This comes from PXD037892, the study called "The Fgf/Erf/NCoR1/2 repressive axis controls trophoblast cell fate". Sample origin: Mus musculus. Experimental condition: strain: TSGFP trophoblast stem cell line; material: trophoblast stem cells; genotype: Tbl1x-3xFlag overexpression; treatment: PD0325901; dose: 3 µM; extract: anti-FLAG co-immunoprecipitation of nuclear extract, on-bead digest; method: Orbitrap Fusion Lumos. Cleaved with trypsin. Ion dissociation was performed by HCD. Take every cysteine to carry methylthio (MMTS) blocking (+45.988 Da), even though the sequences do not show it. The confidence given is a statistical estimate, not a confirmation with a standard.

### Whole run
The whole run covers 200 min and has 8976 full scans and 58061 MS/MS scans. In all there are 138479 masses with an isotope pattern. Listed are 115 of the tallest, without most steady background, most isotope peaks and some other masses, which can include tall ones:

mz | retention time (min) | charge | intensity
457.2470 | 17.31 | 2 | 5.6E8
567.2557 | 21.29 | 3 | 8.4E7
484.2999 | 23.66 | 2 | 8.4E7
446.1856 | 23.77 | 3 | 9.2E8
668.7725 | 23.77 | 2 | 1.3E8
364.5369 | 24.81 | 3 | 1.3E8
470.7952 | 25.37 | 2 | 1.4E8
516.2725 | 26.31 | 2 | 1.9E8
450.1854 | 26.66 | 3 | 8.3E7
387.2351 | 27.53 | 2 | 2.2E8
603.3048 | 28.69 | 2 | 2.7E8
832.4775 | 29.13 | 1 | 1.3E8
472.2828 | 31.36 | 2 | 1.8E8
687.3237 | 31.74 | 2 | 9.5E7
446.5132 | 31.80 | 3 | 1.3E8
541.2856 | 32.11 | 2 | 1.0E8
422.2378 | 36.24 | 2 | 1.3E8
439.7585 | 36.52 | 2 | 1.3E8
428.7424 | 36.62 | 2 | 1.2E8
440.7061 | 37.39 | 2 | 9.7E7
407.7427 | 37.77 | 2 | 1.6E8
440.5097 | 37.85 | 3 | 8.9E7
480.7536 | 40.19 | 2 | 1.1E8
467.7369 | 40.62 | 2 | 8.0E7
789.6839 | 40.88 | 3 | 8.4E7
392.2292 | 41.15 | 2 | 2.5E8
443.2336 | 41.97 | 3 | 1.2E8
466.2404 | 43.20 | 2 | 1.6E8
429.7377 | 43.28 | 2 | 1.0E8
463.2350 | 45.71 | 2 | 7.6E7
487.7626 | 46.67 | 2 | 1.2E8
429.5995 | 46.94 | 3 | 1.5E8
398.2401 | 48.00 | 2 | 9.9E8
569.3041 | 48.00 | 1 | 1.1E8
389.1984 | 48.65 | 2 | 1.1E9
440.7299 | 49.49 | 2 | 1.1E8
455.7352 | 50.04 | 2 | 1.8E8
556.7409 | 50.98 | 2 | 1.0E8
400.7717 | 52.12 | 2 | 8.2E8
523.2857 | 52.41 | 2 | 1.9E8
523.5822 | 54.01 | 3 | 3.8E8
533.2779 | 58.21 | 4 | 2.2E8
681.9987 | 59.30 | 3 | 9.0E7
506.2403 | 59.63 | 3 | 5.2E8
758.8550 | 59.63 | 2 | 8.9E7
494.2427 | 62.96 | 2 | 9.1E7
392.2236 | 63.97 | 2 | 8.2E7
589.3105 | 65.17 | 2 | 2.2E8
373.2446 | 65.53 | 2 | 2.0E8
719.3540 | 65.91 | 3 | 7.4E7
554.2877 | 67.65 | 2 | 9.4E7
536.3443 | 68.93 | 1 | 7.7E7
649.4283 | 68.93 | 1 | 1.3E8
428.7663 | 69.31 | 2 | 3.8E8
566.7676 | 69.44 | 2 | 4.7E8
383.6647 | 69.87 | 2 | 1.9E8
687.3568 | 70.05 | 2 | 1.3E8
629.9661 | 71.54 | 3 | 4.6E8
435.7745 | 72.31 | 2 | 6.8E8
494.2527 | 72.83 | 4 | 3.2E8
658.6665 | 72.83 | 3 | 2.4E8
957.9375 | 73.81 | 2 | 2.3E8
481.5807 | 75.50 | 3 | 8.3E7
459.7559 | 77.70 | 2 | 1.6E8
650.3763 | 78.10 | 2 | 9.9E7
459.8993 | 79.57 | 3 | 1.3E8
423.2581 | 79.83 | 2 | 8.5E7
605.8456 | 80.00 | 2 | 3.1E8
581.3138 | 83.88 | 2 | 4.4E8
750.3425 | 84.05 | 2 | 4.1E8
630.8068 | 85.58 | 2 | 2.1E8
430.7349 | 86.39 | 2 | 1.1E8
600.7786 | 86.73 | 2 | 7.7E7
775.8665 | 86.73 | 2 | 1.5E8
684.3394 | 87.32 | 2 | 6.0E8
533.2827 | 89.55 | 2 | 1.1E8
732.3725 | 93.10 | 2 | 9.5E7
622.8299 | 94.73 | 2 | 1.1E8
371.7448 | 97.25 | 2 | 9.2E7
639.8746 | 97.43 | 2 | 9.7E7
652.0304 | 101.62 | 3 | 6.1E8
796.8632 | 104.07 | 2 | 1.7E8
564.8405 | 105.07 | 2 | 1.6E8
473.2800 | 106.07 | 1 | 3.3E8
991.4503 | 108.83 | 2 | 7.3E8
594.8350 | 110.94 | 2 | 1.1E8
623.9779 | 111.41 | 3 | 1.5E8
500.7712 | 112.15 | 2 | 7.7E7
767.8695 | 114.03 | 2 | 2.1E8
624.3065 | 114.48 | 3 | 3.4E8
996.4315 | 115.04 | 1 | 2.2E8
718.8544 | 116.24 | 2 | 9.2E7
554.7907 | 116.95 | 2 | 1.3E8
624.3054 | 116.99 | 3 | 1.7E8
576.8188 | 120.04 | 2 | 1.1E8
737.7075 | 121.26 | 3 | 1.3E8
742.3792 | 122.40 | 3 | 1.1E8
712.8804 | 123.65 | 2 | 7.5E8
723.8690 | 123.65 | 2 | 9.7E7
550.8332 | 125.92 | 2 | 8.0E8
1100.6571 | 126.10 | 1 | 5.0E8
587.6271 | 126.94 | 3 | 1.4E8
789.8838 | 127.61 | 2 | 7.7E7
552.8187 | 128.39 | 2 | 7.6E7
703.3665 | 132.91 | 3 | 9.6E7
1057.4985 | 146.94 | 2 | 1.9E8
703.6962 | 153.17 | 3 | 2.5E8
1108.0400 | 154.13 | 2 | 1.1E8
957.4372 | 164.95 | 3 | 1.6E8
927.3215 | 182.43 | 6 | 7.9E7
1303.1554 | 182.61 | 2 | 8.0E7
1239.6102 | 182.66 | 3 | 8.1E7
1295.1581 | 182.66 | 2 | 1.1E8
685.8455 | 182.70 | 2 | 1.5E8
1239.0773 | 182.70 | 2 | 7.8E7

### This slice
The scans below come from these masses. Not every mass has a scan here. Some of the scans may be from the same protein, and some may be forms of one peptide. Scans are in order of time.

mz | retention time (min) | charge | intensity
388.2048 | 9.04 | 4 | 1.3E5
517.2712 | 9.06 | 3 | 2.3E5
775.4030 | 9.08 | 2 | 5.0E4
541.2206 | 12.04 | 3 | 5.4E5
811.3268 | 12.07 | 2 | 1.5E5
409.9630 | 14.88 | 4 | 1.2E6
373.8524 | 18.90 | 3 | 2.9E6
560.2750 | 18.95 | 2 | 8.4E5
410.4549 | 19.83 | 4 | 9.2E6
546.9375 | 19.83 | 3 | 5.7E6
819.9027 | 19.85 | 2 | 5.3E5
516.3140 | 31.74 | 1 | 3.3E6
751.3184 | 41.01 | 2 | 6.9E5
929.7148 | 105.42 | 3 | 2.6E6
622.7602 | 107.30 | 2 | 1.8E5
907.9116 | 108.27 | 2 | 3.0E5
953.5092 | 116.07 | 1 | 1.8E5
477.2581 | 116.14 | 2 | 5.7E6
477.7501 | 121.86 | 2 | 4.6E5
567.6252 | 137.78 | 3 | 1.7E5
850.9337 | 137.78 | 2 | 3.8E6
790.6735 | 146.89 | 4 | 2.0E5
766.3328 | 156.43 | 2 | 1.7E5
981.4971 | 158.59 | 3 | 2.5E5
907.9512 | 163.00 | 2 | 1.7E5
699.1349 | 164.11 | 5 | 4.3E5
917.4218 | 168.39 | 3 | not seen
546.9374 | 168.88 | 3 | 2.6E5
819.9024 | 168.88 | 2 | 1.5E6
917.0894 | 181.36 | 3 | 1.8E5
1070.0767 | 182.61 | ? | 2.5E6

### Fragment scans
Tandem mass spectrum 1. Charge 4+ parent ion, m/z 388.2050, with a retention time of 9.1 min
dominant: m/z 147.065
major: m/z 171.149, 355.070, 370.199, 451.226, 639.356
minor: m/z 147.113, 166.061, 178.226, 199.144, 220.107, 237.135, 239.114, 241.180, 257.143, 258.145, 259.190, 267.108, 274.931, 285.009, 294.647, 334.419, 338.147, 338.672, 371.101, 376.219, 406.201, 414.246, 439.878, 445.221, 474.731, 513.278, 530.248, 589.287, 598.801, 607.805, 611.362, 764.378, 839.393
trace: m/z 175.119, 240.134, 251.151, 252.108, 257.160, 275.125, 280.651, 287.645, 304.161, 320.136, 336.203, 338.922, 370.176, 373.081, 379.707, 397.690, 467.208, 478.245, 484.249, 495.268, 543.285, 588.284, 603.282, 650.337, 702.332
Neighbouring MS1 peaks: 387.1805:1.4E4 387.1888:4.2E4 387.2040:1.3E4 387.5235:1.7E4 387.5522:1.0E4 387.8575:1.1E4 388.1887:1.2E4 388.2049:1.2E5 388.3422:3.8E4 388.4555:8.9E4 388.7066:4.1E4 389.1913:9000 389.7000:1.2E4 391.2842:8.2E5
Putative peptide: VVHEALHNHHTQK
Probability: 0.99
Next best: none
Source protein: Ig gamma-3 chain C region (P03987)
Peaks accounted for: 451.226 [y7²⁺], 171.149 [a2], 147.113 [y1], 338.147 [internal-HEA], 598.801 [y10-H2O²⁺], 338.672 [y11⁴⁺], 607.805 [y10²⁺], 258.145 [y2-NH3], 376.219 [y3], 513.278 [y4], 257.143 [y4²⁺], 199.144 [b2], 764.378 [y6], 543.285 [y9²⁺], 484.249 [y12³⁺], 336.203 [b3], 320.136 [internal-HEA-H2O], 495.268 [y4-H2O], 650.337 [y5], 338.922 [y11⁴⁺+i], 257.160 [y2-H2O]

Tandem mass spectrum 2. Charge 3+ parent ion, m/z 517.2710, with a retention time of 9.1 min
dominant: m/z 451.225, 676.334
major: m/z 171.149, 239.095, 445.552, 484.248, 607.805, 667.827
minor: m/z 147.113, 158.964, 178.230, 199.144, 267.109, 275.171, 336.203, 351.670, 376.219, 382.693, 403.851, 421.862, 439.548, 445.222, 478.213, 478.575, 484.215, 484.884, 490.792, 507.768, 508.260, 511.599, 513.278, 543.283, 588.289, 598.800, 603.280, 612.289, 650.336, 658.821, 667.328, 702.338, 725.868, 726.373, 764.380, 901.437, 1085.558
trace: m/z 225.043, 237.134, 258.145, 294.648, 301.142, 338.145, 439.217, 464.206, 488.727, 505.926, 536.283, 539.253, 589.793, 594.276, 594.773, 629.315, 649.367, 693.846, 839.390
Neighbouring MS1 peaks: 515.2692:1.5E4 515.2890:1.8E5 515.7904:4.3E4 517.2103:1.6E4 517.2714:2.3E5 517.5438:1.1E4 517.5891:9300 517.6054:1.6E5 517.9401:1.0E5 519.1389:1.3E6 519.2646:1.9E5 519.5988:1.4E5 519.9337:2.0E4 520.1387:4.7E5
Same neutral mass as scan 1, at another charge and at about the same time. Recurring here: that scan's y3, y4, y5, y6, y7²⁺, y9²⁺, y10²⁺ and y12³⁺.
Putative peptide: VVHEALHNHHTQK
Probability: 0.99
Next best: none
Source protein: Ig gamma-3 chain C region (P03987)
Peaks accounted for: 451.225 [y7²⁺], 676.334 [y11²⁺], 171.149 [a2], 607.805 [y10²⁺], 484.248 [y12³⁺], 667.827 [y11-NH3²⁺], 667.328 [y11-H2O²⁺], 336.203 [b3], 598.800 [y10-H2O²⁺], 511.599 [parent-NH3³⁺], 267.109 [internal-HE], 199.144 [b2], 147.113 [y1], 726.373 [y12²⁺+i], 725.868 [y12²⁺], 376.219 [y3], 513.278 [y4], 543.283 [y9²⁺], 382.693 [y6²⁺], 764.380 [y6], 650.336 [y5], 507.768 [y8²⁺], 275.171 [y2], 901.437 [y7], 1085.558 [y9], 258.145 [y2-NH3], 237.134 [internal-VH], 629.315 [b11-H2O²⁺], 649.367 [b6], 338.145 [internal-HEA], 536.283 [b5]

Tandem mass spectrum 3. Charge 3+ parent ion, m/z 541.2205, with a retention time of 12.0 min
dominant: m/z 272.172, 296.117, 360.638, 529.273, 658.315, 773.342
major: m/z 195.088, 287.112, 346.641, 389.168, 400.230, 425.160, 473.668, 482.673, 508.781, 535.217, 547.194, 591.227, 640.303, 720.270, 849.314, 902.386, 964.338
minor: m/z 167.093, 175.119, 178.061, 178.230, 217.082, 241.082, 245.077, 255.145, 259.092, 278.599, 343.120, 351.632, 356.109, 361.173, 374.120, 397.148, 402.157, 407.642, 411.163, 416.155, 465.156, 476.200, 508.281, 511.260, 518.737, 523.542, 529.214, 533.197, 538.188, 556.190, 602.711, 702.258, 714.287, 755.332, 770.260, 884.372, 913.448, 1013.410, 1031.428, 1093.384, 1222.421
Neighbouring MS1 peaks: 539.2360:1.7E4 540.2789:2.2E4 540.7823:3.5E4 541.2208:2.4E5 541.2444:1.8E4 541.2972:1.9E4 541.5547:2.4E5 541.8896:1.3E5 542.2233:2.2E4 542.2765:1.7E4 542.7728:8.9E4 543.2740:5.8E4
Putative peptide: GHGHSDEEDEEQPR
Probability: 0.99
Next best: none
Source protein: DDB1- and CUL4-associated factor 8 (Dcaf8, Q8N7N5)
Peaks accounted for: 773.342 [y6], 529.273 [y4], 296.117 [b6²⁺], 272.172 [y2], 360.638 [b7²⁺], 658.315 [y5], 482.673 [b9²⁺], 195.088 [b2], 400.230 [y3], 425.160 [b8²⁺], 902.386 [y7], 720.270 [b7], 535.217 [parent-H2O³⁺], 547.194 [b10²⁺], 964.338 [b9], 640.303 [y5-H2O], 591.227 [b6], 849.314 [b8], 389.168 [b4], 287.112 [b6-H2O²⁺], 473.668 [b9-H2O²⁺], 416.155 [b8-H2O²⁺], 1031.428 [y8], 245.077 [internal-DE], 167.093 [a2], 175.119 [y1], 884.372 [y7-H2O], 255.145 [y2-NH3], 217.082 [internal-DE-CO], 714.287 [y12²⁺], 351.632 [b7-H2O²⁺], 1093.384 [b10], 755.332 [y6-H2O], 397.148 [internal-GHSD], 1222.421 [b11], 1013.410 [y8-H2O], 511.260 [y4-H2O], 374.120 [internal-DEE], 259.092 [internal-EE], 538.188 [b10-H2O²⁺], 241.082 [internal-EE-H2O], 702.258 [b7-H2O], 356.109 [internal-DEE-H2O], 361.173 [a4], 602.711 [b11-H2O²⁺], 476.200 [b5]

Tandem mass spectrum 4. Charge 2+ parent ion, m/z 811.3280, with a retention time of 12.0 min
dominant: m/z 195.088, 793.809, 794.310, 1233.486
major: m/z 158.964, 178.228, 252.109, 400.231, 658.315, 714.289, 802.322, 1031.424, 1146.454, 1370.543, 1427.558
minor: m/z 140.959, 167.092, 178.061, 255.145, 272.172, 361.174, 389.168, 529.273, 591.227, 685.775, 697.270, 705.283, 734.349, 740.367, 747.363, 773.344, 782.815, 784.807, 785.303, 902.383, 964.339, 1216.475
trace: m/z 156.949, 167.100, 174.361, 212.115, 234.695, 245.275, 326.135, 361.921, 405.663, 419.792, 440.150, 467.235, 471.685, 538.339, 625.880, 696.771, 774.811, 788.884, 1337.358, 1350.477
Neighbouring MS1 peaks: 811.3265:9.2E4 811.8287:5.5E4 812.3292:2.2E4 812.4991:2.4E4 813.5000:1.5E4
Same neutral mass as scan 3, at another charge and at about the same time. Shared peaks include scan 3's y2, y3, y4, y5, y6, y7, y8 and y12²⁺.
Putative peptide: GHGHSDEEDEEQPR
Probability: 0.99
Next best: none
Source protein: DDB1- and CUL4-associated factor 8 (Dcaf8, Q8N7N5)
Peaks accounted for: 1233.486 [y10], 195.088 [b2], 714.289 [y12²⁺], 802.322 [parent-H2O²⁺], 1427.558 [y12], 1370.543 [y11], 1031.424 [y8], 252.109 [b3], 658.315 [y5], 1146.454 [y9], 400.231 [y3], 272.172 [y2], 685.775 [y11²⁺], 705.283 [y12-H2O²⁺], 361.174 [a4], 389.168 [b4], 782.815 [y13²⁺], 167.092 [a2], 255.145 [y2-NH3], 529.273 [y4], 773.344 [y6], 964.339 [b9], 591.227 [b6], 902.383 [y7], 1350.477 [b12]

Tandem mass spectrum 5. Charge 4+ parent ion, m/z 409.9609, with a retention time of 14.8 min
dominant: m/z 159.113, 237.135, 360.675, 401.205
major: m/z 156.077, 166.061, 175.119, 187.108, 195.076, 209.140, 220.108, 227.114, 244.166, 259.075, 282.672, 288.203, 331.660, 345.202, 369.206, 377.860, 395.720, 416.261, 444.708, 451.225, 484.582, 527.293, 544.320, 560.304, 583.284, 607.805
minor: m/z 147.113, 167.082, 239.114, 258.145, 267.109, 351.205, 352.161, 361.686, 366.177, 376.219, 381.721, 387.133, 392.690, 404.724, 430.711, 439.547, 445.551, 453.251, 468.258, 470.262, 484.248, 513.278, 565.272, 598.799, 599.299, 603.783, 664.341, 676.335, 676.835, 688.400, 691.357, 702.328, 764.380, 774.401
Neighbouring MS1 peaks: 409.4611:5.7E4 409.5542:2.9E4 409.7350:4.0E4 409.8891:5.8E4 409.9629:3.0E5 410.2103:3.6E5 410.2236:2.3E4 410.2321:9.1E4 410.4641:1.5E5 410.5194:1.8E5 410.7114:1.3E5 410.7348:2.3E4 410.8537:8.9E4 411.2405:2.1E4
Compared with scan 2, this peptide measures about 87.02 Da heavier. Shared peaks include that scan's y1, y3, y4, y6, y7²⁺, y10²⁺, y11²⁺ and y12³⁺.
Putative peptide: SVVHEALHNHHTQK
Probability: 0.80
Next best: none
Source protein: Ig gamma-3 chain C region (P03987), if the peptide is right
Peaks accounted for: 159.113 [a2], 451.225 [y7²⁺], 607.805 [y10²⁺], 484.582 [y12³⁺+i], 187.108 [b2], 147.113 [y1], 484.248 [y12³⁺], 599.299 [y10-H2O²⁺+i], 676.835 [y11²⁺+i], 598.799 [y10-H2O²⁺], 376.219 [y3], 513.278 [y4], 676.335 [y11²⁺], 258.145 [y2-NH3], 764.380 [y6]

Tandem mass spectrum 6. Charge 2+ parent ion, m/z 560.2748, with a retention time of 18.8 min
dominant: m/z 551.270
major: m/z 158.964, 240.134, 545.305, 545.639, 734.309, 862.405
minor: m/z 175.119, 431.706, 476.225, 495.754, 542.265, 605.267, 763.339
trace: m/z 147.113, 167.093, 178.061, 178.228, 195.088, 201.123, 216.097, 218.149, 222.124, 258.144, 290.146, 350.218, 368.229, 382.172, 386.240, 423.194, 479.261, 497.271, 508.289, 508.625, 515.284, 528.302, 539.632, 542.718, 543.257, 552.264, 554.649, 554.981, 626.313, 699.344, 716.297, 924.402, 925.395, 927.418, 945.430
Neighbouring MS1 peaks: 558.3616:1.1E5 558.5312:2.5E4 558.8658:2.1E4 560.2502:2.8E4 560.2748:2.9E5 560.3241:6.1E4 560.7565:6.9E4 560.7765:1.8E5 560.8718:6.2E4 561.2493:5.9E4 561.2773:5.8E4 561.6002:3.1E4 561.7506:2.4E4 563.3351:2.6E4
Putative peptide: EKKEEWDR
Probability: 0.99
Next best: none
Source protein: FACT complex subunit SSRP1 (Ssrp1, Q08943)
Peaks accounted for: 551.270 [parent-H2O²⁺], 862.405 [y6], 734.309 [y5], 240.134 [b2-H2O], 495.754 [y7²⁺], 431.706 [y6²⁺], 605.267 [y4], 175.119 [y1], 476.225 [y3], 497.271 [b4-H2O], 927.418 [b7-H2O], 368.229 [b3-H2O], 945.430 [b7], 423.194 [y6-NH3²⁺], 290.146 [y2], 626.313 [b5-H2O], 515.284 [b4], 716.297 [y5-H2O], 258.144 [b2], 386.240 [b3]

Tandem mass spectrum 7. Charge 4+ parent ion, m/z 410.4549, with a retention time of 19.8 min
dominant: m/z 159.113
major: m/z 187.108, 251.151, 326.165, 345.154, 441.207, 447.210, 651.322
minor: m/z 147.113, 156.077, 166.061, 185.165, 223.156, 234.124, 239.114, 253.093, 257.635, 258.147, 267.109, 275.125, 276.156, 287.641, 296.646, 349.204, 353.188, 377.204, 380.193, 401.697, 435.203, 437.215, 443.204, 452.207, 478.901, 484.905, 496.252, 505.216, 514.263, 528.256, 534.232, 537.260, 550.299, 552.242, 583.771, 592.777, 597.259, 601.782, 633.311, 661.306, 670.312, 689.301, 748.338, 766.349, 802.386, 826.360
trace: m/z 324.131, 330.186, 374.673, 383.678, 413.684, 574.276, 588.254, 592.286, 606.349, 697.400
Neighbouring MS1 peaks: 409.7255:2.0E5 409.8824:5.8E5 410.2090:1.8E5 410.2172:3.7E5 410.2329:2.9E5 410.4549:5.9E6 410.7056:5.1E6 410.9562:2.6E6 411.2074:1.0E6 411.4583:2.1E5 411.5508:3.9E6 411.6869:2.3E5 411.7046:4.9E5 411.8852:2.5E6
Putative peptide: DIVWEPPVEPDNTK
Probability: 0.90
Next best: none
Source protein: Inter alpha-trypsin inhibitor, heavy chain 4 (Itih4, A6X935)
Peaks accounted for: 514.263 [b4], 147.113 [y1], 401.697 [y7²⁺], 239.114 [y4²⁺], 496.252 [b4-H2O], 287.641 [y5²⁺], 802.386 [y7], 574.276 [y5]

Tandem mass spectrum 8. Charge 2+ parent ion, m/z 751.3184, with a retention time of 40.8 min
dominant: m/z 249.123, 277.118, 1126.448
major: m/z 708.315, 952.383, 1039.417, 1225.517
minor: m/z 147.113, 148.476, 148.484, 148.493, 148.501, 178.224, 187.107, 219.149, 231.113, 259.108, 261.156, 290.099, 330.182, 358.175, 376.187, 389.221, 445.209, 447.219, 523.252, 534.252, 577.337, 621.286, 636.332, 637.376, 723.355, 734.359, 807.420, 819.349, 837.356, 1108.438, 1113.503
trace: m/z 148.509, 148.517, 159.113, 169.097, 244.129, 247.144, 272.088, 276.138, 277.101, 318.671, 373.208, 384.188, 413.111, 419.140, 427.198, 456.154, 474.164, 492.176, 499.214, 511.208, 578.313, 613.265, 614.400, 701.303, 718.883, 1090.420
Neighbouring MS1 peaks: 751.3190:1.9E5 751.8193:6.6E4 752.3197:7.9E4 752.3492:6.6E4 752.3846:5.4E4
Putative peptide: EFVSSDESSSGENK
Probability: 0.99
Next best: none
Source protein: FACT complex subunit SSRP1 (Ssrp1, Q08943)
Peaks accounted for: 1126.448 [y11], 249.123 [a2], 277.118 [b2], 1039.417 [y10], 1225.517 [y12], 708.315 [y7], 952.383 [y9], 259.108 [b2-H2O], 358.175 [b3-H2O], 837.356 [y8], 621.286 [y6], 447.219 [y4], 261.156 [y2], 534.252 [y5], 1108.438 [y11-H2O], 445.209 [b4-H2O], 376.187 [b3], 187.107 [internal-VS], 147.113 [y1], 219.149 [internal-FV-CO], 819.349 [y8-H2O], 290.099 [internal-SSD], 159.113 [internal-VS-CO], 169.097 [internal-VS-H2O], 244.129 [y2-NH3], 419.140 [internal-SSDE], 247.144 [internal-FV], 511.208 [y10-H2O²⁺], 613.265 [y12²⁺], 272.088 [internal-SSD-H2O]

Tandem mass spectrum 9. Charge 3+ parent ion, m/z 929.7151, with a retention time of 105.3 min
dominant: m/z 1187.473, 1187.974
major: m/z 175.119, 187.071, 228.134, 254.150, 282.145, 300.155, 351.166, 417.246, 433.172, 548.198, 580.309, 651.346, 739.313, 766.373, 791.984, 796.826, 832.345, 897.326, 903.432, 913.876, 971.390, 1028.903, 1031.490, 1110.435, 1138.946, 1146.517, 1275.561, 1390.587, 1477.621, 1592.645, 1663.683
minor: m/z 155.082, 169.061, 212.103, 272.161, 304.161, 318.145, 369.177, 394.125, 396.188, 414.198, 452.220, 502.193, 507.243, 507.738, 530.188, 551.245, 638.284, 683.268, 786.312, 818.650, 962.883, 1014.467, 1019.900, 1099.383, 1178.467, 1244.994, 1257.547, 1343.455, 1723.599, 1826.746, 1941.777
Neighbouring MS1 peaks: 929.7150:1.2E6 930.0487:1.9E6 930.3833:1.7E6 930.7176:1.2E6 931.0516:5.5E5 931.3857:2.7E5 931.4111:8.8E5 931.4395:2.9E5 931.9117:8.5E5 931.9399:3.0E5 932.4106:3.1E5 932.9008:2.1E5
Putative peptide: EGINPGYDDYADSDEDQHDAYLER
Probability: 0.99
Next best: none
Source protein: FACT complex subunit SSRP1 (Ssrp1, Q08943)
Peaks accounted for: 1187.974 [y20²⁺+i], 1187.473 [y20²⁺], 651.346 [y5], 766.373 [y6], 1477.621 [y12], 433.172 [internal-PGYD], 903.432 [y7], 1031.490 [y8], 1592.645 [y13], 1663.683 [y14], 548.198 [internal-PGYDD], 187.071 [b2], 1028.903 [y17²⁺], 832.345 [y14²⁺], 913.876 [y15²⁺], 739.313 [y12²⁺], 1275.561 [y10], 1138.946 [y19²⁺], 175.119 [y1], 300.155 [b3], 580.309 [y4], 1146.517 [y9], 971.390 [y16²⁺], 796.826 [y13²⁺], 417.246 [y3], 1390.587 [y11], 1110.435 [y18²⁺], 228.134 [internal-IN], 282.145 [b3-H2O], 1178.467 [b11-NH3], 155.082 [internal-PG], 396.188 [b4-H2O], 1826.746 [y15], 304.161 [y2], 394.125 [internal-YDD], 318.145 [internal-PGY], 414.198 [b4], 1014.467 [y8-NH3], 452.220 [y7²⁺], 272.161 [a3], 212.103 [internal-NP], 169.061 [b2-H2O], 507.738 [y8-NH3²⁺], 638.284 [y10²⁺], 507.243 [y8-H2O²⁺], 1941.777 [y16], 1019.900 [y17-H2O²⁺], 551.245 [b6-NH3], 1257.547 [y10-H2O], 962.883 [y16-NH3²⁺]

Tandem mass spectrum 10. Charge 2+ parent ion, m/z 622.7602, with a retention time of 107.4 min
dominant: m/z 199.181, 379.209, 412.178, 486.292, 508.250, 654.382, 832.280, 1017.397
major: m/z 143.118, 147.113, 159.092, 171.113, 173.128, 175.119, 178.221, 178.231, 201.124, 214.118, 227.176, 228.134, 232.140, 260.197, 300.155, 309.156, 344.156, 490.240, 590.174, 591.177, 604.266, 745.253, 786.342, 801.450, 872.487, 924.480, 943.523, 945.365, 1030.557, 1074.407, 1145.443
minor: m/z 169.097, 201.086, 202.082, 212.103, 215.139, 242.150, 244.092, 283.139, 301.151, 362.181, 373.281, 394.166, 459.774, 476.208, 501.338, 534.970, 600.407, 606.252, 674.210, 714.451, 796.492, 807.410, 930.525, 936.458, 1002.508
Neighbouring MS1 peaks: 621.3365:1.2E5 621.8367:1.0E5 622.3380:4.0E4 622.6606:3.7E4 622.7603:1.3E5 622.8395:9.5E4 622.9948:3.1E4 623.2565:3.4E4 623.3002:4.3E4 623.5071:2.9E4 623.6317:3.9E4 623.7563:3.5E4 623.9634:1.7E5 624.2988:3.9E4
Putative peptide: VAELSATQCCK
Probability: 0.99
Next best: none
Source protein: DDB1- and CUL4-associated factor 8 (Dcaf8, Q8N7N5)
Peaks accounted for: 832.280 [y7], 147.113 [y1], 171.113 [b2], 945.365 [y8], 1074.407 [y9], 143.118 [a2], 300.155 [b3], 745.253 [y6], 1145.443 [y10], 674.210 [y5]

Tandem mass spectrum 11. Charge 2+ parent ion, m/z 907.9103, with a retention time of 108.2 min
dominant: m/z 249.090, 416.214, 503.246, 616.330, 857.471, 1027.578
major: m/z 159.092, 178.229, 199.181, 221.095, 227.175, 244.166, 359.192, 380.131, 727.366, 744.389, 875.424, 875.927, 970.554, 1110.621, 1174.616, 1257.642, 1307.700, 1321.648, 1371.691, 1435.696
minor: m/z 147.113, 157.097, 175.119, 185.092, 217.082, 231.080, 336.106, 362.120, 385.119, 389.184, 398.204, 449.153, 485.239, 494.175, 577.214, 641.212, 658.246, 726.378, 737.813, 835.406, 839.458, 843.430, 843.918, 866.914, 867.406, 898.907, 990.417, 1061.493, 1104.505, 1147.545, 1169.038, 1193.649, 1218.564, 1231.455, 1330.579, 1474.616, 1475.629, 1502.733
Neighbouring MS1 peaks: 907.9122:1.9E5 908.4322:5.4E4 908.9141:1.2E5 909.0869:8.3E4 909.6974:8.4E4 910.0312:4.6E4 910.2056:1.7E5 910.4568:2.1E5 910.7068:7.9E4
Putative peptide: M[Oxidation]TMNMM[Dioxidation]GLLQLSGPDK
Probability: 0.70
Next best: M[Oxidation]TMNM[Dioxidation]MGLLQLSGPDK (confidence 0.20)
Source protein: Inter alpha-trypsin inhibitor, heavy chain 4 (Itih4, A6X935)
Peaks accounted for (top candidate): 503.246 [y5], 1027.578 [y10], 416.214 [y4], 857.471 [y8], 616.330 [y6], 249.090 [b2], 744.389 [y7], 359.192 [y3], 727.366 [y7-NH3], 380.131 [b3], 227.175 [internal-LL], 970.554 [y9], 1435.696 [y13], 221.095 [a2], 199.181 [internal-LL-CO], 1321.648 [y12], 147.113 [y1], 494.175 [b4], 185.092 [b2-CH4SO], 231.080 [b2-H2O], 485.239 [y5-H2O], 362.120 [b3-H2O], 726.378 [y7-H2O], 898.907 [parent-H2O²⁺], 839.458 [y8-H2O], 398.204 [y4-H2O]

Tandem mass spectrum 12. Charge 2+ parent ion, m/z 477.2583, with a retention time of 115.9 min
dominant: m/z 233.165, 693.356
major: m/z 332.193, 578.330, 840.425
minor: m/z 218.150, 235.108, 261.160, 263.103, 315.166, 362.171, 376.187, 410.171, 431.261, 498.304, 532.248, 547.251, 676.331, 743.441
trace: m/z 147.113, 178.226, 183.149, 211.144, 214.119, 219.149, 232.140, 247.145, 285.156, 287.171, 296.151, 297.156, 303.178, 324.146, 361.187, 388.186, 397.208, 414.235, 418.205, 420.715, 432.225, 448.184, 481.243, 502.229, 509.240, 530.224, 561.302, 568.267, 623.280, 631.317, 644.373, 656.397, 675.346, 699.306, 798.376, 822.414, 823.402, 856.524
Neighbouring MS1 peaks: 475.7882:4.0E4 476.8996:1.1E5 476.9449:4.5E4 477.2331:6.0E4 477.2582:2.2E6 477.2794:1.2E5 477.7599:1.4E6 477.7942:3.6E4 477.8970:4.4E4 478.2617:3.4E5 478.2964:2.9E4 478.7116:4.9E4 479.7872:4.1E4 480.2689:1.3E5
Putative peptide: LFDFVNAK
Probability: 0.99
Next best: none
Source protein: FACT complex subunit SSRP1 (Ssrp1, Q08943)
Peaks accounted for: 693.356 [y6], 233.165 [a2], 840.425 [y7], 578.330 [y5], 332.193 [y3], 431.261 [y4], 263.103 [internal-FD], 261.160 [b2], 315.166 [y3-NH3], 362.171 [internal-DFV], 218.150 [y2], 235.108 [internal-FD-CO], 376.187 [b3], 410.171 [internal-FDF], 676.331 [y6-NH3], 147.113 [y1], 414.235 [y4-NH3], 361.187 [internal-FVN], 214.119 [internal-VN], 675.346 [y6-H2O], 823.402 [y7-NH3], 285.156 [internal-VNA], 432.225 [internal-FVNA], 822.414 [y7-H2O], 420.715 [y7²⁺], 247.145 [internal-FV], 219.149 [internal-FV-CO], 561.302 [y5-NH3], 509.240 [internal-FDFV]

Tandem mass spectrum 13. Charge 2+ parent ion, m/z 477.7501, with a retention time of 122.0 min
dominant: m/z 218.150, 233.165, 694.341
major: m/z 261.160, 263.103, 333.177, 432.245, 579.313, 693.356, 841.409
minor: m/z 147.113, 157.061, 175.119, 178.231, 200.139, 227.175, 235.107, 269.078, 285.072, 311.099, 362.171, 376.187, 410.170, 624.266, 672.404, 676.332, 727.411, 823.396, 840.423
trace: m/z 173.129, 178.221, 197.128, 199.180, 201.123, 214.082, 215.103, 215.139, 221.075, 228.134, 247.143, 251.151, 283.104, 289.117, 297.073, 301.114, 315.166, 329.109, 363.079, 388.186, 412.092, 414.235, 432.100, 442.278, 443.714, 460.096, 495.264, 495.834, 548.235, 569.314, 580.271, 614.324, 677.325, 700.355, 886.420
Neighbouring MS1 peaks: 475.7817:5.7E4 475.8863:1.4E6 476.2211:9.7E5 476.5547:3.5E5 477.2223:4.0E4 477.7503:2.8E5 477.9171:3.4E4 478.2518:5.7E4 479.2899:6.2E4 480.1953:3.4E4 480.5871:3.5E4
Compared with scan 12, the neutral mass is about 0.98 Da heavier. Recurring here: that scan's b2, b3, y1 and y2. Moved by the same mass: scan 12's y3 to 333.177, y4 to 432.245, y5 to 579.313, y6 to 694.341, y7 to 841.409.
Putative peptide: LFDFVN[Deamidated]AK
Probability: 0.99
Next best: none
Source protein: FACT complex subunit SSRP1 (Ssrp1, Q08943)
Peaks accounted for: 233.165 [a2], 694.341 [y6], 218.150 [y2], 333.177 [y3], 841.409 [y7], 579.313 [y5], 263.103 [internal-FD], 261.160 [b2], 432.245 [y4], 147.113 [y1], 376.187 [b3], 362.171 [internal-DFV], 235.107 [internal-FD-CO], 200.139 [y2-H2O], 410.170 [internal-FDF], 676.332 [y6-H2O], 823.396 [y7-H2O], 201.123 [y2-NH3], 315.166 [y3-H2O], 414.235 [y4-H2O], 247.143 [internal-FV], 215.103 [internal-VN[Deamidated]]

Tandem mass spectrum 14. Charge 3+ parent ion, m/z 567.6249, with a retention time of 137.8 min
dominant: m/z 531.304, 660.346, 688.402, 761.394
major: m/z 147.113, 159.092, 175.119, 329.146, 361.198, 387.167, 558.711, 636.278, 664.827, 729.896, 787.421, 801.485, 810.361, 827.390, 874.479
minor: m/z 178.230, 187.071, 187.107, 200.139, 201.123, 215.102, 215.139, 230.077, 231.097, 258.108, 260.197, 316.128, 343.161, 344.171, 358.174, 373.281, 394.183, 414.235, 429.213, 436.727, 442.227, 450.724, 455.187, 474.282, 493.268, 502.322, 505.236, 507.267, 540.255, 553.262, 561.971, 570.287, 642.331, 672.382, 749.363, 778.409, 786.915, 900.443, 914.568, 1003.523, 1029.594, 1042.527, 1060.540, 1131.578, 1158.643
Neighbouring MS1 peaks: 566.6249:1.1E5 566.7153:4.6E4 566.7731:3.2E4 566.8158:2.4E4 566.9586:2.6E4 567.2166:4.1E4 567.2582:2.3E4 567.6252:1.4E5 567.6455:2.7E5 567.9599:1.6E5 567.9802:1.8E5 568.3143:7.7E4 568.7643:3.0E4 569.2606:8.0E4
Putative peptide: VDNIQAGELTEGIWR
Probability: 0.99
Next best: none
Source protein: FACT complex subunit SSRP1 (Ssrp1, Q08943)
Peaks accounted for: 531.304 [y4], 761.394 [y6], 660.346 [y5], 329.146 [b3], 361.198 [y2], 827.390 [b8], 175.119 [y1], 874.479 [y7], 159.092 [W immonium], 810.361 [b8-NH3], 414.235 [a4], 187.071 [internal-GE], 570.287 [b5], 215.102 [b2], 258.108 [internal-AGE], 474.282 [y3], 187.107 [a2], 642.331 [y5-H2O], 1042.527 [y9-H2O], 1060.540 [y9], 215.139 [internal-LT], 553.262 [b5-NH3], 344.171 [y2-NH3], 442.227 [b4], 1131.578 [y10], 230.077 [internal-DN], 343.161 [internal-DNI], 231.097 [internal-TE], 1003.523 [y8]

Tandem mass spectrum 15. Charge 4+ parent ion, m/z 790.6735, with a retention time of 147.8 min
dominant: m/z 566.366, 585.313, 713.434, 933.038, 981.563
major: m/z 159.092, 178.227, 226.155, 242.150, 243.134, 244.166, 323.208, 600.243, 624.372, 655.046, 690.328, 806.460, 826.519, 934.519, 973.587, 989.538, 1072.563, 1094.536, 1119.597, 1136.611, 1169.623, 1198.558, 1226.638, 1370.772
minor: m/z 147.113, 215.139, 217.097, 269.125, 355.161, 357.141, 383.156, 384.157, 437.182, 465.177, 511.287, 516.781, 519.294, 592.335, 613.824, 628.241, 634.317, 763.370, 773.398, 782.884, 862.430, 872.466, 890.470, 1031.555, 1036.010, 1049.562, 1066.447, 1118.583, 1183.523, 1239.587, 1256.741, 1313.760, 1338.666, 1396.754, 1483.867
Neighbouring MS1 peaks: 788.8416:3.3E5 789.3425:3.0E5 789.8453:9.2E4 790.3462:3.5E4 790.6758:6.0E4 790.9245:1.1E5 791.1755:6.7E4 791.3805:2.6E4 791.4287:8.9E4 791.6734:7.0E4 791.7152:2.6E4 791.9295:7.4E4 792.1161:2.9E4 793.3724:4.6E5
Putative peptide: IPKPSTPPGSSCPPGNILGGPSVFIFPPKPK
Probability: 0.90
Next best: none
Source protein: Ig gamma-3 chain C region (P03987)
Peaks accounted for: 981.563 [y19²⁺], 566.366 [y5], 933.038 [y18²⁺], 713.434 [y6], 1198.558 [b12], 973.587 [y8], 826.519 [y7], 323.208 [internal-PKP], 1370.772 [y13], 244.166 [y2], 226.155 [y2-H2O], 624.372 [b6], 1483.867 [y14], 147.113 [y1], 1049.562 [b11], 1036.010 [b22-NH3²⁺], 1256.741 [y11], 511.287 [internal-PKPST], 1031.555 [b11-H2O], 269.125 [internal-PGN], 1313.760 [y12]

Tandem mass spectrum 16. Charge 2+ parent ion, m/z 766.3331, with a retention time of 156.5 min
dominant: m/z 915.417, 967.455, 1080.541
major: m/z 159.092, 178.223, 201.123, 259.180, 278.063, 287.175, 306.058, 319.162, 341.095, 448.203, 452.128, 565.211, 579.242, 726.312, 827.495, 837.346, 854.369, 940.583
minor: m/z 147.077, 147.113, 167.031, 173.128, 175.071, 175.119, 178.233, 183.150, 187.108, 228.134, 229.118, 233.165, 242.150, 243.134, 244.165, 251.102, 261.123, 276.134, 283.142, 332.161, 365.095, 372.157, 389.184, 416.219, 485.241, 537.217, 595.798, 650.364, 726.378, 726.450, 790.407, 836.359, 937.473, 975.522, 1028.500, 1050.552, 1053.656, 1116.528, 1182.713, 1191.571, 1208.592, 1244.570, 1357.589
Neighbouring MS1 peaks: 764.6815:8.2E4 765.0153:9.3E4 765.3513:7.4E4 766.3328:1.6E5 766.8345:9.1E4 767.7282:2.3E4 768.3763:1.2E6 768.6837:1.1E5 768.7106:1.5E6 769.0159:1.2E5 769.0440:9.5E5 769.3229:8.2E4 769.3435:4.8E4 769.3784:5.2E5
Putative peptide: SSCQIIQFMEGDK
Probability: 0.99
Next best: none
Source protein: DDB1- and CUL4-associated factor 8 (Dcaf8, Q8N7N5)
Peaks accounted for: 967.455 [y8], 1080.541 [y9], 278.063 [internal-CQ], 854.369 [y7], 726.312 [y6], 452.128 [b4], 837.346 [y7-NH3], 579.242 [y5], 565.211 [b5], 319.162 [y3], 448.203 [y4], 306.058 [b3-H2O], 147.113 [y1], 242.150 [internal-QI], 175.071 [b2], 537.217 [a5], 836.359 [y7-H2O], 1208.592 [y10], 595.798 [y10-H2O²⁺], 1191.571 [y10-NH3], 1357.589 [y11], 365.095 [internal-SCQ], 147.077 [a2], 276.134 [internal-QF]

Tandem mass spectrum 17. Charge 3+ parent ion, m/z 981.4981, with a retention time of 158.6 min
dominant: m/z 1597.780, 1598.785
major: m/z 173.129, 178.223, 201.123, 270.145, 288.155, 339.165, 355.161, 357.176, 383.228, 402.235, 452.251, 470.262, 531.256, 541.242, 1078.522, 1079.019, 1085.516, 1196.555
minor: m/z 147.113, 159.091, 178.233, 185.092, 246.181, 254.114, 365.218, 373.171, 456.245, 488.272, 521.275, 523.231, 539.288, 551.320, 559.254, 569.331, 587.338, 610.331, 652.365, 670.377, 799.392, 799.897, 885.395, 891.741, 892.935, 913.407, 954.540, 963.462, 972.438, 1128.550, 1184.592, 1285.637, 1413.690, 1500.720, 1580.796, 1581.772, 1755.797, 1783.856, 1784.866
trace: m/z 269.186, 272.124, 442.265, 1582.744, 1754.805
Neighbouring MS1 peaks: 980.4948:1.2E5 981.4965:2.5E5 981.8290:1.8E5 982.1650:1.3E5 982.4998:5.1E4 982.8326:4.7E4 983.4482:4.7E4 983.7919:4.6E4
Putative peptide: SLSSLVTVPSSTWPSQTVICNVAHPASK
Probability: 0.99
Next best: none
Source protein: Ig gamma-3 chain C region (P03987)
Peaks accounted for: 1598.785 [y15+i], 1597.780 [y15], 402.235 [y4], 1079.019 [y20²⁺+i], 470.262 [b5-H2O], 201.123 [b2], 173.129 [a2], 1078.522 [y20²⁺], 270.145 [y5²⁺], 357.176 [b4-H2O], 1085.516 [y10], 288.155 [b3], 972.438 [y9], 1285.637 [y12], 559.254 [internal-PSSTW], 373.171 [internal-PSST], 159.091 [W immonium], 147.113 [y1], 799.897 [y15²⁺+i], 1184.592 [y11], 539.288 [y5], 488.272 [b5], 569.331 [b6-H2O], 670.377 [b7-H2O], 1784.866 [y16+i], 799.392 [y15²⁺], 254.114 [internal-PSS-H2O], 1500.720 [y14], 610.331 [y6], 1413.690 [y13], 521.275 [y5-H2O], 185.092 [internal-PS], 1783.856 [y16], 587.338 [b6], 442.265 [internal-QTVI], 272.124 [internal-PSS]

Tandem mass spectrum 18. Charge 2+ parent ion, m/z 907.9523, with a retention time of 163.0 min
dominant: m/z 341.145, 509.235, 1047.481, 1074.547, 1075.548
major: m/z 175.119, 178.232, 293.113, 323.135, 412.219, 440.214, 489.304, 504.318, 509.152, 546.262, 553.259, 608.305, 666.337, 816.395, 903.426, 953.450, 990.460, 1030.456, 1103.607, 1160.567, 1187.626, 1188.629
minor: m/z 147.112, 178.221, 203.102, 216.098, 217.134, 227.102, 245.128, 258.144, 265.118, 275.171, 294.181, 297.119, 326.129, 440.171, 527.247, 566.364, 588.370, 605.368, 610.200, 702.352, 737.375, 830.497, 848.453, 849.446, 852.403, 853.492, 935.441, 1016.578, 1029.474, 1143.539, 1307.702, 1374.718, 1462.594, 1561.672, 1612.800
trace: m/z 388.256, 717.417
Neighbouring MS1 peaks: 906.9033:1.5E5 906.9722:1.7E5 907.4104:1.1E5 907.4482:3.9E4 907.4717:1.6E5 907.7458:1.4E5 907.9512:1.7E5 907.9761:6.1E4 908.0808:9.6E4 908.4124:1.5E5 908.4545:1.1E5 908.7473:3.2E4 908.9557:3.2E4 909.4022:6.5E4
Putative peptide: YENTGFSWLEVTIQK
Probability: 0.90
Next best: none
Source protein: Inter alpha-trypsin inhibitor, heavy chain 4 (Itih4, A6X935)
Peaks accounted for: 1103.607 [y9], 489.304 [y4], 293.113 [b2], 265.118 [a2], 1307.702 [y11], 1016.578 [y8], 275.171 [y2], 258.144 [y2-NH3], 830.497 [y7], 147.112 [y1], 588.370 [y5], 717.417 [y6], 388.256 [y3]

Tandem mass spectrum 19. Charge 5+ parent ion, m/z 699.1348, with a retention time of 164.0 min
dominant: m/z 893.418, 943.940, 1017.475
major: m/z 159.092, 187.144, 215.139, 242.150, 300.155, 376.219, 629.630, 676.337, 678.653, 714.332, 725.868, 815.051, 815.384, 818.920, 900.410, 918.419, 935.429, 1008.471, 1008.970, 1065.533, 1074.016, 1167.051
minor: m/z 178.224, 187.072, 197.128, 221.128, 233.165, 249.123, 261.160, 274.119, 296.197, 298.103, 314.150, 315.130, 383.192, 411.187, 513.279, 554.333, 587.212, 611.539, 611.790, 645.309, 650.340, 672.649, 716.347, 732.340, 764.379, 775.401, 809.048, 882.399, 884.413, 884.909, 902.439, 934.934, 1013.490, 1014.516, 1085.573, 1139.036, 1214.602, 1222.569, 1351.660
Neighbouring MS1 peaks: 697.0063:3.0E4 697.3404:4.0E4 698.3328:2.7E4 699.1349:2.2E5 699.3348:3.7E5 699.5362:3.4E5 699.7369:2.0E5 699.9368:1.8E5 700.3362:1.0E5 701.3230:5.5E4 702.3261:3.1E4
Compared with scan 2, the neutral mass is about 1941.85 Da heavier. Shared peaks include that scan's y3, y4, y5, y6, y11²⁺ and y12²⁺.
Putative peptide: LTVDTDSWLQGEIFTCSVVHEALHNHHTQK
Probability: 0.99
Next best: none
Source protein: Ig gamma-3 chain C region (P03987)
Peaks accounted for: 1017.475 [y17²⁺], 943.940 [y16²⁺], 893.418 [y15²⁺], 159.092 [W immonium], 725.868 [y12²⁺], 678.653 [y17³⁺], 900.410 [b8-H2O], 818.920 [y14²⁺], 215.139 [b2], 1074.016 [y18²⁺], 1008.970 [y17-NH3²⁺], 676.337 [y11²⁺], 918.419 [b8], 242.150 [internal-LQ], 935.429 [y16-NH3²⁺], 1167.051 [y20²⁺], 300.155 [internal-GEI], 187.144 [a2], 1008.471 [y17-H2O²⁺], 629.630 [y16³⁺], 714.332 [b7-H2O], 376.219 [y3], 315.130 [internal-QGE], 187.072 [internal-GE], 233.165 [internal-IF-CO], 934.934 [y16-H2O²⁺], 884.909 [y15-NH3²⁺], 197.128 [b2-H2O], 1351.660 [y11], 732.340 [b7], 764.379 [y6], 1013.490 [b9-H2O], 884.413 [y7-NH3], 221.128 [internal-FT-CO], 1014.516 [y8], 1214.602 [y10], 296.197 [b3-H2O], 775.401 [y13²⁺], 716.347 [y18³⁺], 249.123 [internal-FT], 645.309 [b6], 650.340 [y5], 274.119 [internal-SW], 513.279 [y4], 1222.569 [y21-NH3²⁺], 261.160 [internal-IF]

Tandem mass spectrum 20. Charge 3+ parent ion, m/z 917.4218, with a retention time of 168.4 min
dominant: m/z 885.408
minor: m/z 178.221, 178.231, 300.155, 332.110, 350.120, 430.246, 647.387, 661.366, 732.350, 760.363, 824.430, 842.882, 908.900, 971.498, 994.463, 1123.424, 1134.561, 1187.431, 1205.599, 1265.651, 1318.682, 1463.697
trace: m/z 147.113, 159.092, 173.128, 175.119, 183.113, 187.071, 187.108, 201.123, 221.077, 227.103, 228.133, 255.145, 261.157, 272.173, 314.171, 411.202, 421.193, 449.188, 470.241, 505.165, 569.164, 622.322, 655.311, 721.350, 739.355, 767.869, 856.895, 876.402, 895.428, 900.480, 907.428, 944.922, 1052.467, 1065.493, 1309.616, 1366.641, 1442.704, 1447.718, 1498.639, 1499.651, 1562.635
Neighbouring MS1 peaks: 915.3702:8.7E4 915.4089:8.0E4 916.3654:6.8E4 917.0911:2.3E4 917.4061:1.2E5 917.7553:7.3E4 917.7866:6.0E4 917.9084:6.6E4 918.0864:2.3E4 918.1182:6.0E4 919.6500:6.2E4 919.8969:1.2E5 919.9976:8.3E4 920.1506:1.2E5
Putative peptide: VTCVVVDVSEDDPDVHVSWFVDNK picked at isotope +1
Probability: 0.90
Next best: none
Source protein: Ig gamma-3 chain C region (P03987)
Peaks accounted for: 332.110 [b3-H2O], 994.463 [y17²⁺], 350.120 [b3], 201.123 [b2], 1442.704 [y12], 895.428 [y7], 183.113 [b2-H2O], 421.193 [a4], 173.128 [a2], 147.113 [y1], 159.092 [W immonium], 449.188 [b4], 261.157 [y2], 944.922 [y16²⁺], 622.322 [y5]

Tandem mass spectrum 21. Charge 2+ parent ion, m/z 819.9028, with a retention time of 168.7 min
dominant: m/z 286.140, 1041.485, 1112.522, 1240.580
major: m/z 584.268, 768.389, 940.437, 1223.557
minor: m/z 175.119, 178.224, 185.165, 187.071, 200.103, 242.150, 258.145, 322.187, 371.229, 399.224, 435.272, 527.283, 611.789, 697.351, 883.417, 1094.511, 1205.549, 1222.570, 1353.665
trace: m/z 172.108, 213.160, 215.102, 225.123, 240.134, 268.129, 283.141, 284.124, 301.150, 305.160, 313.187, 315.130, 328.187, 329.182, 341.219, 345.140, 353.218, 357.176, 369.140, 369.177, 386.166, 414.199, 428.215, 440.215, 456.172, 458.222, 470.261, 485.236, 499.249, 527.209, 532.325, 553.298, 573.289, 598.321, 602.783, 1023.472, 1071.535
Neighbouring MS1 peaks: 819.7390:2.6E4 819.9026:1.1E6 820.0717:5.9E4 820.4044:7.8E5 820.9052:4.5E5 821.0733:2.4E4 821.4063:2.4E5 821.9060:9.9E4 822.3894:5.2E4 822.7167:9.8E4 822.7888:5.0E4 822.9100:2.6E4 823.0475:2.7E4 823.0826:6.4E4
Putative peptide: ADVIQATGDAICIFR
Probability: 0.99
Next best: none
Source protein: FACT complex subunit SSRP1 (Ssrp1, Q08943)
Peaks accounted for: 1112.522 [y10], 1240.580 [y11], 1041.485 [y9], 286.140 [b3], 940.437 [y8], 768.389 [y6], 1223.557 [y11-NH3], 584.268 [y4], 399.224 [b4], 258.145 [a3], 1222.570 [y11-H2O], 1353.665 [y12], 242.150 [internal-IQ], 883.417 [y7], 611.789 [y11-H2O²⁺], 371.229 [a4], 322.187 [y2], 175.119 [y1], 1094.511 [y10-H2O], 697.351 [y5], 187.071 [b2], 527.283 [b5], 185.165 [internal-VI-CO], 435.272 [y3], 200.103 [internal-QA], 598.321 [b6], 283.141 [internal-QAT-H2O], 341.219 [internal-VIQ], 213.160 [internal-VI], 313.187 [internal-IQA], 357.176 [internal-GDAI], 1023.472 [y9-H2O], 305.160 [y2-NH3], 215.102 [internal-DV], 301.150 [internal-QAT], 172.108 [internal-QA-CO], 345.140 [internal-ATGD], 328.187 [internal-DVI], 268.129 [b3-H2O]

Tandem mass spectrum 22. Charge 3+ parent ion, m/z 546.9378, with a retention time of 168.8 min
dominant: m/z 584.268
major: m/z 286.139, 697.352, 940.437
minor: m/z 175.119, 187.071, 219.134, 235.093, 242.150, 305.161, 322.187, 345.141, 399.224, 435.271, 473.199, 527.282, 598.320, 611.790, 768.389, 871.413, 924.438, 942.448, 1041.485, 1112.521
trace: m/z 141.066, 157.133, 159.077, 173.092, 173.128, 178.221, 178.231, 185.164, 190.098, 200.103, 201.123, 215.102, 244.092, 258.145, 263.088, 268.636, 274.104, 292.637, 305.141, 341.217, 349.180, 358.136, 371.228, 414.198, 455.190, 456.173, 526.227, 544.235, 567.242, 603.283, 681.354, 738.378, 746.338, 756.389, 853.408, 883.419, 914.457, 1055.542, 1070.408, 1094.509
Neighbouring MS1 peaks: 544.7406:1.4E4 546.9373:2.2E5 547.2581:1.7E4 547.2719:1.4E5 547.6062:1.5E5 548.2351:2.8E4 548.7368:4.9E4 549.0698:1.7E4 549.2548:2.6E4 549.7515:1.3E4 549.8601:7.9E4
Same neutral mass as scan 21, in a different charge state and at about the same time. Recurring here: that scan's y3, y4, y5, y6, y7, y8, y9 and y10.
Putative peptide: ADVIQATGDAICIFR
Probability: 0.99
Next best: none
Source protein: FACT complex subunit SSRP1 (Ssrp1, Q08943)
Peaks accounted for: 584.268 [y4], 697.352 [y5], 286.139 [b3], 940.437 [y8], 435.271 [y3], 322.187 [y2], 768.389 [y6], 942.448 [b10], 399.224 [b4], 175.119 [y1], 598.320 [b6], 871.413 [b9], 242.150 [internal-IQ], 1041.485 [y9], 611.790 [y11-H2O²⁺], 187.071 [b2], 527.282 [b5], 305.161 [y2-NH3], 1112.521 [y10], 235.093 [internal-IC-CO], 345.141 [internal-ATGD], 924.438 [b10-H2O], 274.104 [internal-TGD], 883.419 [y7], 159.077 [a2], 263.088 [internal-IC], 371.228 [a4], 258.145 [a3], 681.354 [b7-H2O], 738.378 [b8-H2O], 1094.509 [y10-H2O], 244.092 [internal-GDA], 200.103 [internal-QA], 567.242 [y4-NH3], 349.180 [y5²⁺], 173.092 [internal-AT], 853.408 [b9-H2O], 341.217 [internal-VIQ], 914.457 [a10], 292.637 [y4²⁺], 756.389 [b8], 1055.542 [b11], 215.102 [internal-DV]

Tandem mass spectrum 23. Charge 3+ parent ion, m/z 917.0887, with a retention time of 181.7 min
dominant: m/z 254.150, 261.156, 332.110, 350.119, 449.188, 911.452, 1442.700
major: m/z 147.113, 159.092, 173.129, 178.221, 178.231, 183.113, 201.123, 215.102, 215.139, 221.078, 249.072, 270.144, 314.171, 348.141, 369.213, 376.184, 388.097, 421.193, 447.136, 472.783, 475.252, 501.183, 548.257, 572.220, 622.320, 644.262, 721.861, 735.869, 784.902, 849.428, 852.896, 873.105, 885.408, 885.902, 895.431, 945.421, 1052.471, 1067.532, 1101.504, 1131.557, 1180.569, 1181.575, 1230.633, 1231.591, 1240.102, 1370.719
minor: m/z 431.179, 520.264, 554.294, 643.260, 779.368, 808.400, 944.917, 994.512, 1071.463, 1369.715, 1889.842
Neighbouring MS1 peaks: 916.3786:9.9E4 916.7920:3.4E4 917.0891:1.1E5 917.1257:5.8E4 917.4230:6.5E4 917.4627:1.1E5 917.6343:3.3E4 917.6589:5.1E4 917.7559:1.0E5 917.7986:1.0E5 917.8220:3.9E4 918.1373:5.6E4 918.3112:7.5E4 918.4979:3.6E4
Putative peptide: VTCVVVDVSEDDPDVHVSWFVDNK
Probability: 0.99
Next best: none
Source protein: Ig gamma-3 chain C region (P03987)
Peaks accounted for: 332.110 [b3-H2O], 1442.700 [y12], 449.188 [b4], 350.119 [b3], 261.156 [y2], 895.431 [y7], 183.113 [b2-H2O], 314.171 [internal-VVD], 1131.557 [y9], 421.193 [a4], 221.078 [internal-CV-CO], 173.129 [a2], 721.861 [y12²⁺], 376.184 [y3], 201.123 [b2], 249.072 [internal-CV], 1101.504 [y19²⁺], 548.257 [b5], 348.141 [internal-CVV], 159.092 [W immonium], 475.252 [y4], 622.320 [y5], 147.113 [y1], 945.421 [y16²⁺+i], 1230.633 [y10], 215.102 [internal-VD], 447.136 [internal-SEDD], 520.264 [a5], 808.400 [y6], 431.179 [b4-H2O], 944.917 [y16²⁺], 779.368 [y13²⁺]

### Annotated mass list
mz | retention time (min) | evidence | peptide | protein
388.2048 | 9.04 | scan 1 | VVHEALHNHHTQK | Ig gamma-3 chain C region (P03987)
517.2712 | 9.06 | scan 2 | VVHEALHNHHTQK | Ig gamma-3 chain C region (P03987)
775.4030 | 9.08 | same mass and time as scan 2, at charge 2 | VVHEALHNHHTQK | Ig gamma-3 chain C region (P03987)
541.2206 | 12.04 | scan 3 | GHGHSDEEDEEQPR | Dcaf8
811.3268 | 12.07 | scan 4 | GHGHSDEEDEEQPR | Dcaf8
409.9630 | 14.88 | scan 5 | SVVHEALHNHHTQK (uncertain) | Ig gamma-3 chain C region (P03987), if the peptide is right
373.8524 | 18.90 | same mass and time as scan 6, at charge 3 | EKKEEWDR | Ssrp1
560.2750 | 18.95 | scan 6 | EKKEEWDR | Ssrp1
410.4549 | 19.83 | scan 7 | DIVWEPPVEPDNTK | Itih4
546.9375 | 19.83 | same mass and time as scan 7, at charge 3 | DIVWEPPVEPDNTK | Itih4
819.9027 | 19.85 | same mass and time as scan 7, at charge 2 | DIVWEPPVEPDNTK | Itih4
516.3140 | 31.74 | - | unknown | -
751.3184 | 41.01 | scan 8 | EFVSSDESSSGENK | Ssrp1
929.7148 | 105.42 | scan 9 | EGINPGYDDYADSDEDQHDAYLER | Ssrp1
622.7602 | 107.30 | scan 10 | VAELSATQCCK | Dcaf8
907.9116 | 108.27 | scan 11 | M[Oxidation]TMNMM[Dioxidation]GLLQLSGPDK (site uncertain) | Itih4
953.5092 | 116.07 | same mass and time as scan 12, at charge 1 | LFDFVNAK | Ssrp1
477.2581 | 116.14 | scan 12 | LFDFVNAK | Ssrp1
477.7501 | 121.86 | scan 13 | LFDFVN[Deamidated]AK | Ssrp1
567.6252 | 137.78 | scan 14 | VDNIQAGELTEGIWR | Ssrp1
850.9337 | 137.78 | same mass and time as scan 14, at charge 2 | VDNIQAGELTEGIWR | Ssrp1
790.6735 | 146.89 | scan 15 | IPKPSTPPGSSCPPGNILGGPSVFIFPPKPK | Ig gamma-3 chain C region (P03987)
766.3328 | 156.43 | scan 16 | SSCQIIQFMEGDK | Dcaf8
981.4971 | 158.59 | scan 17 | SLSSLVTVPSSTWPSQTVICNVAHPASK | Ig gamma-3 chain C region (P03987)
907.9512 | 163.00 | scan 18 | YENTGFSWLEVTIQK | Itih4
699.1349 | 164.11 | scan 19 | LTVDTDSWLQGEIFTCSVVHEALHNHHTQK | Ig gamma-3 chain C region (P03987)
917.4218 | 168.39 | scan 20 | VTCVVVDVSEDDPDVHVSWFVDNK picked at isotope +1 | Ig gamma-3 chain C region (P03987)
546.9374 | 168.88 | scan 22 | ADVIQATGDAICIFR | Ssrp1
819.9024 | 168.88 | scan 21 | ADVIQATGDAICIFR | Ssrp1
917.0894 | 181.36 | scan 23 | VTCVVVDVSEDDPDVHVSWFVDNK | Ig gamma-3 chain C region (P03987)
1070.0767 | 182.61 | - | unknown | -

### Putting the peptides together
- Scans 1, 2, 15, 17, 19, 20 and 23: 5 peptides of Ig gamma-3 chain C region (P03987). These scans cover residues 62-89, 100-130, 141-164 and 292-321 of its 398 residues. Scan 5 may belong here too.
- Scans 3, 4, 10 and 16: 3 peptides of DDB1- and CUL4-associated factor 8 (Dcaf8, Q8N7N5). These scans cover residues 96-109, 258-268 and 459-471 of its 591 residues.
- Scans 6, 8, 9, 12, 13, 14, 21 and 22: 6 peptides of FACT complex subunit SSRP1 (Ssrp1, Q08943). These scans cover residues 40-54, 189-203, 414-421, 432-455, 591-598 and 664-677 of its 708 residues.
- Scans 7, 11 and 18: 3 peptides of Inter alpha-trypsin inhibitor, heavy chain 4 (Itih4, A6X935). These scans cover residues 787-801, 839-854 and 893-906 of its 942 residues.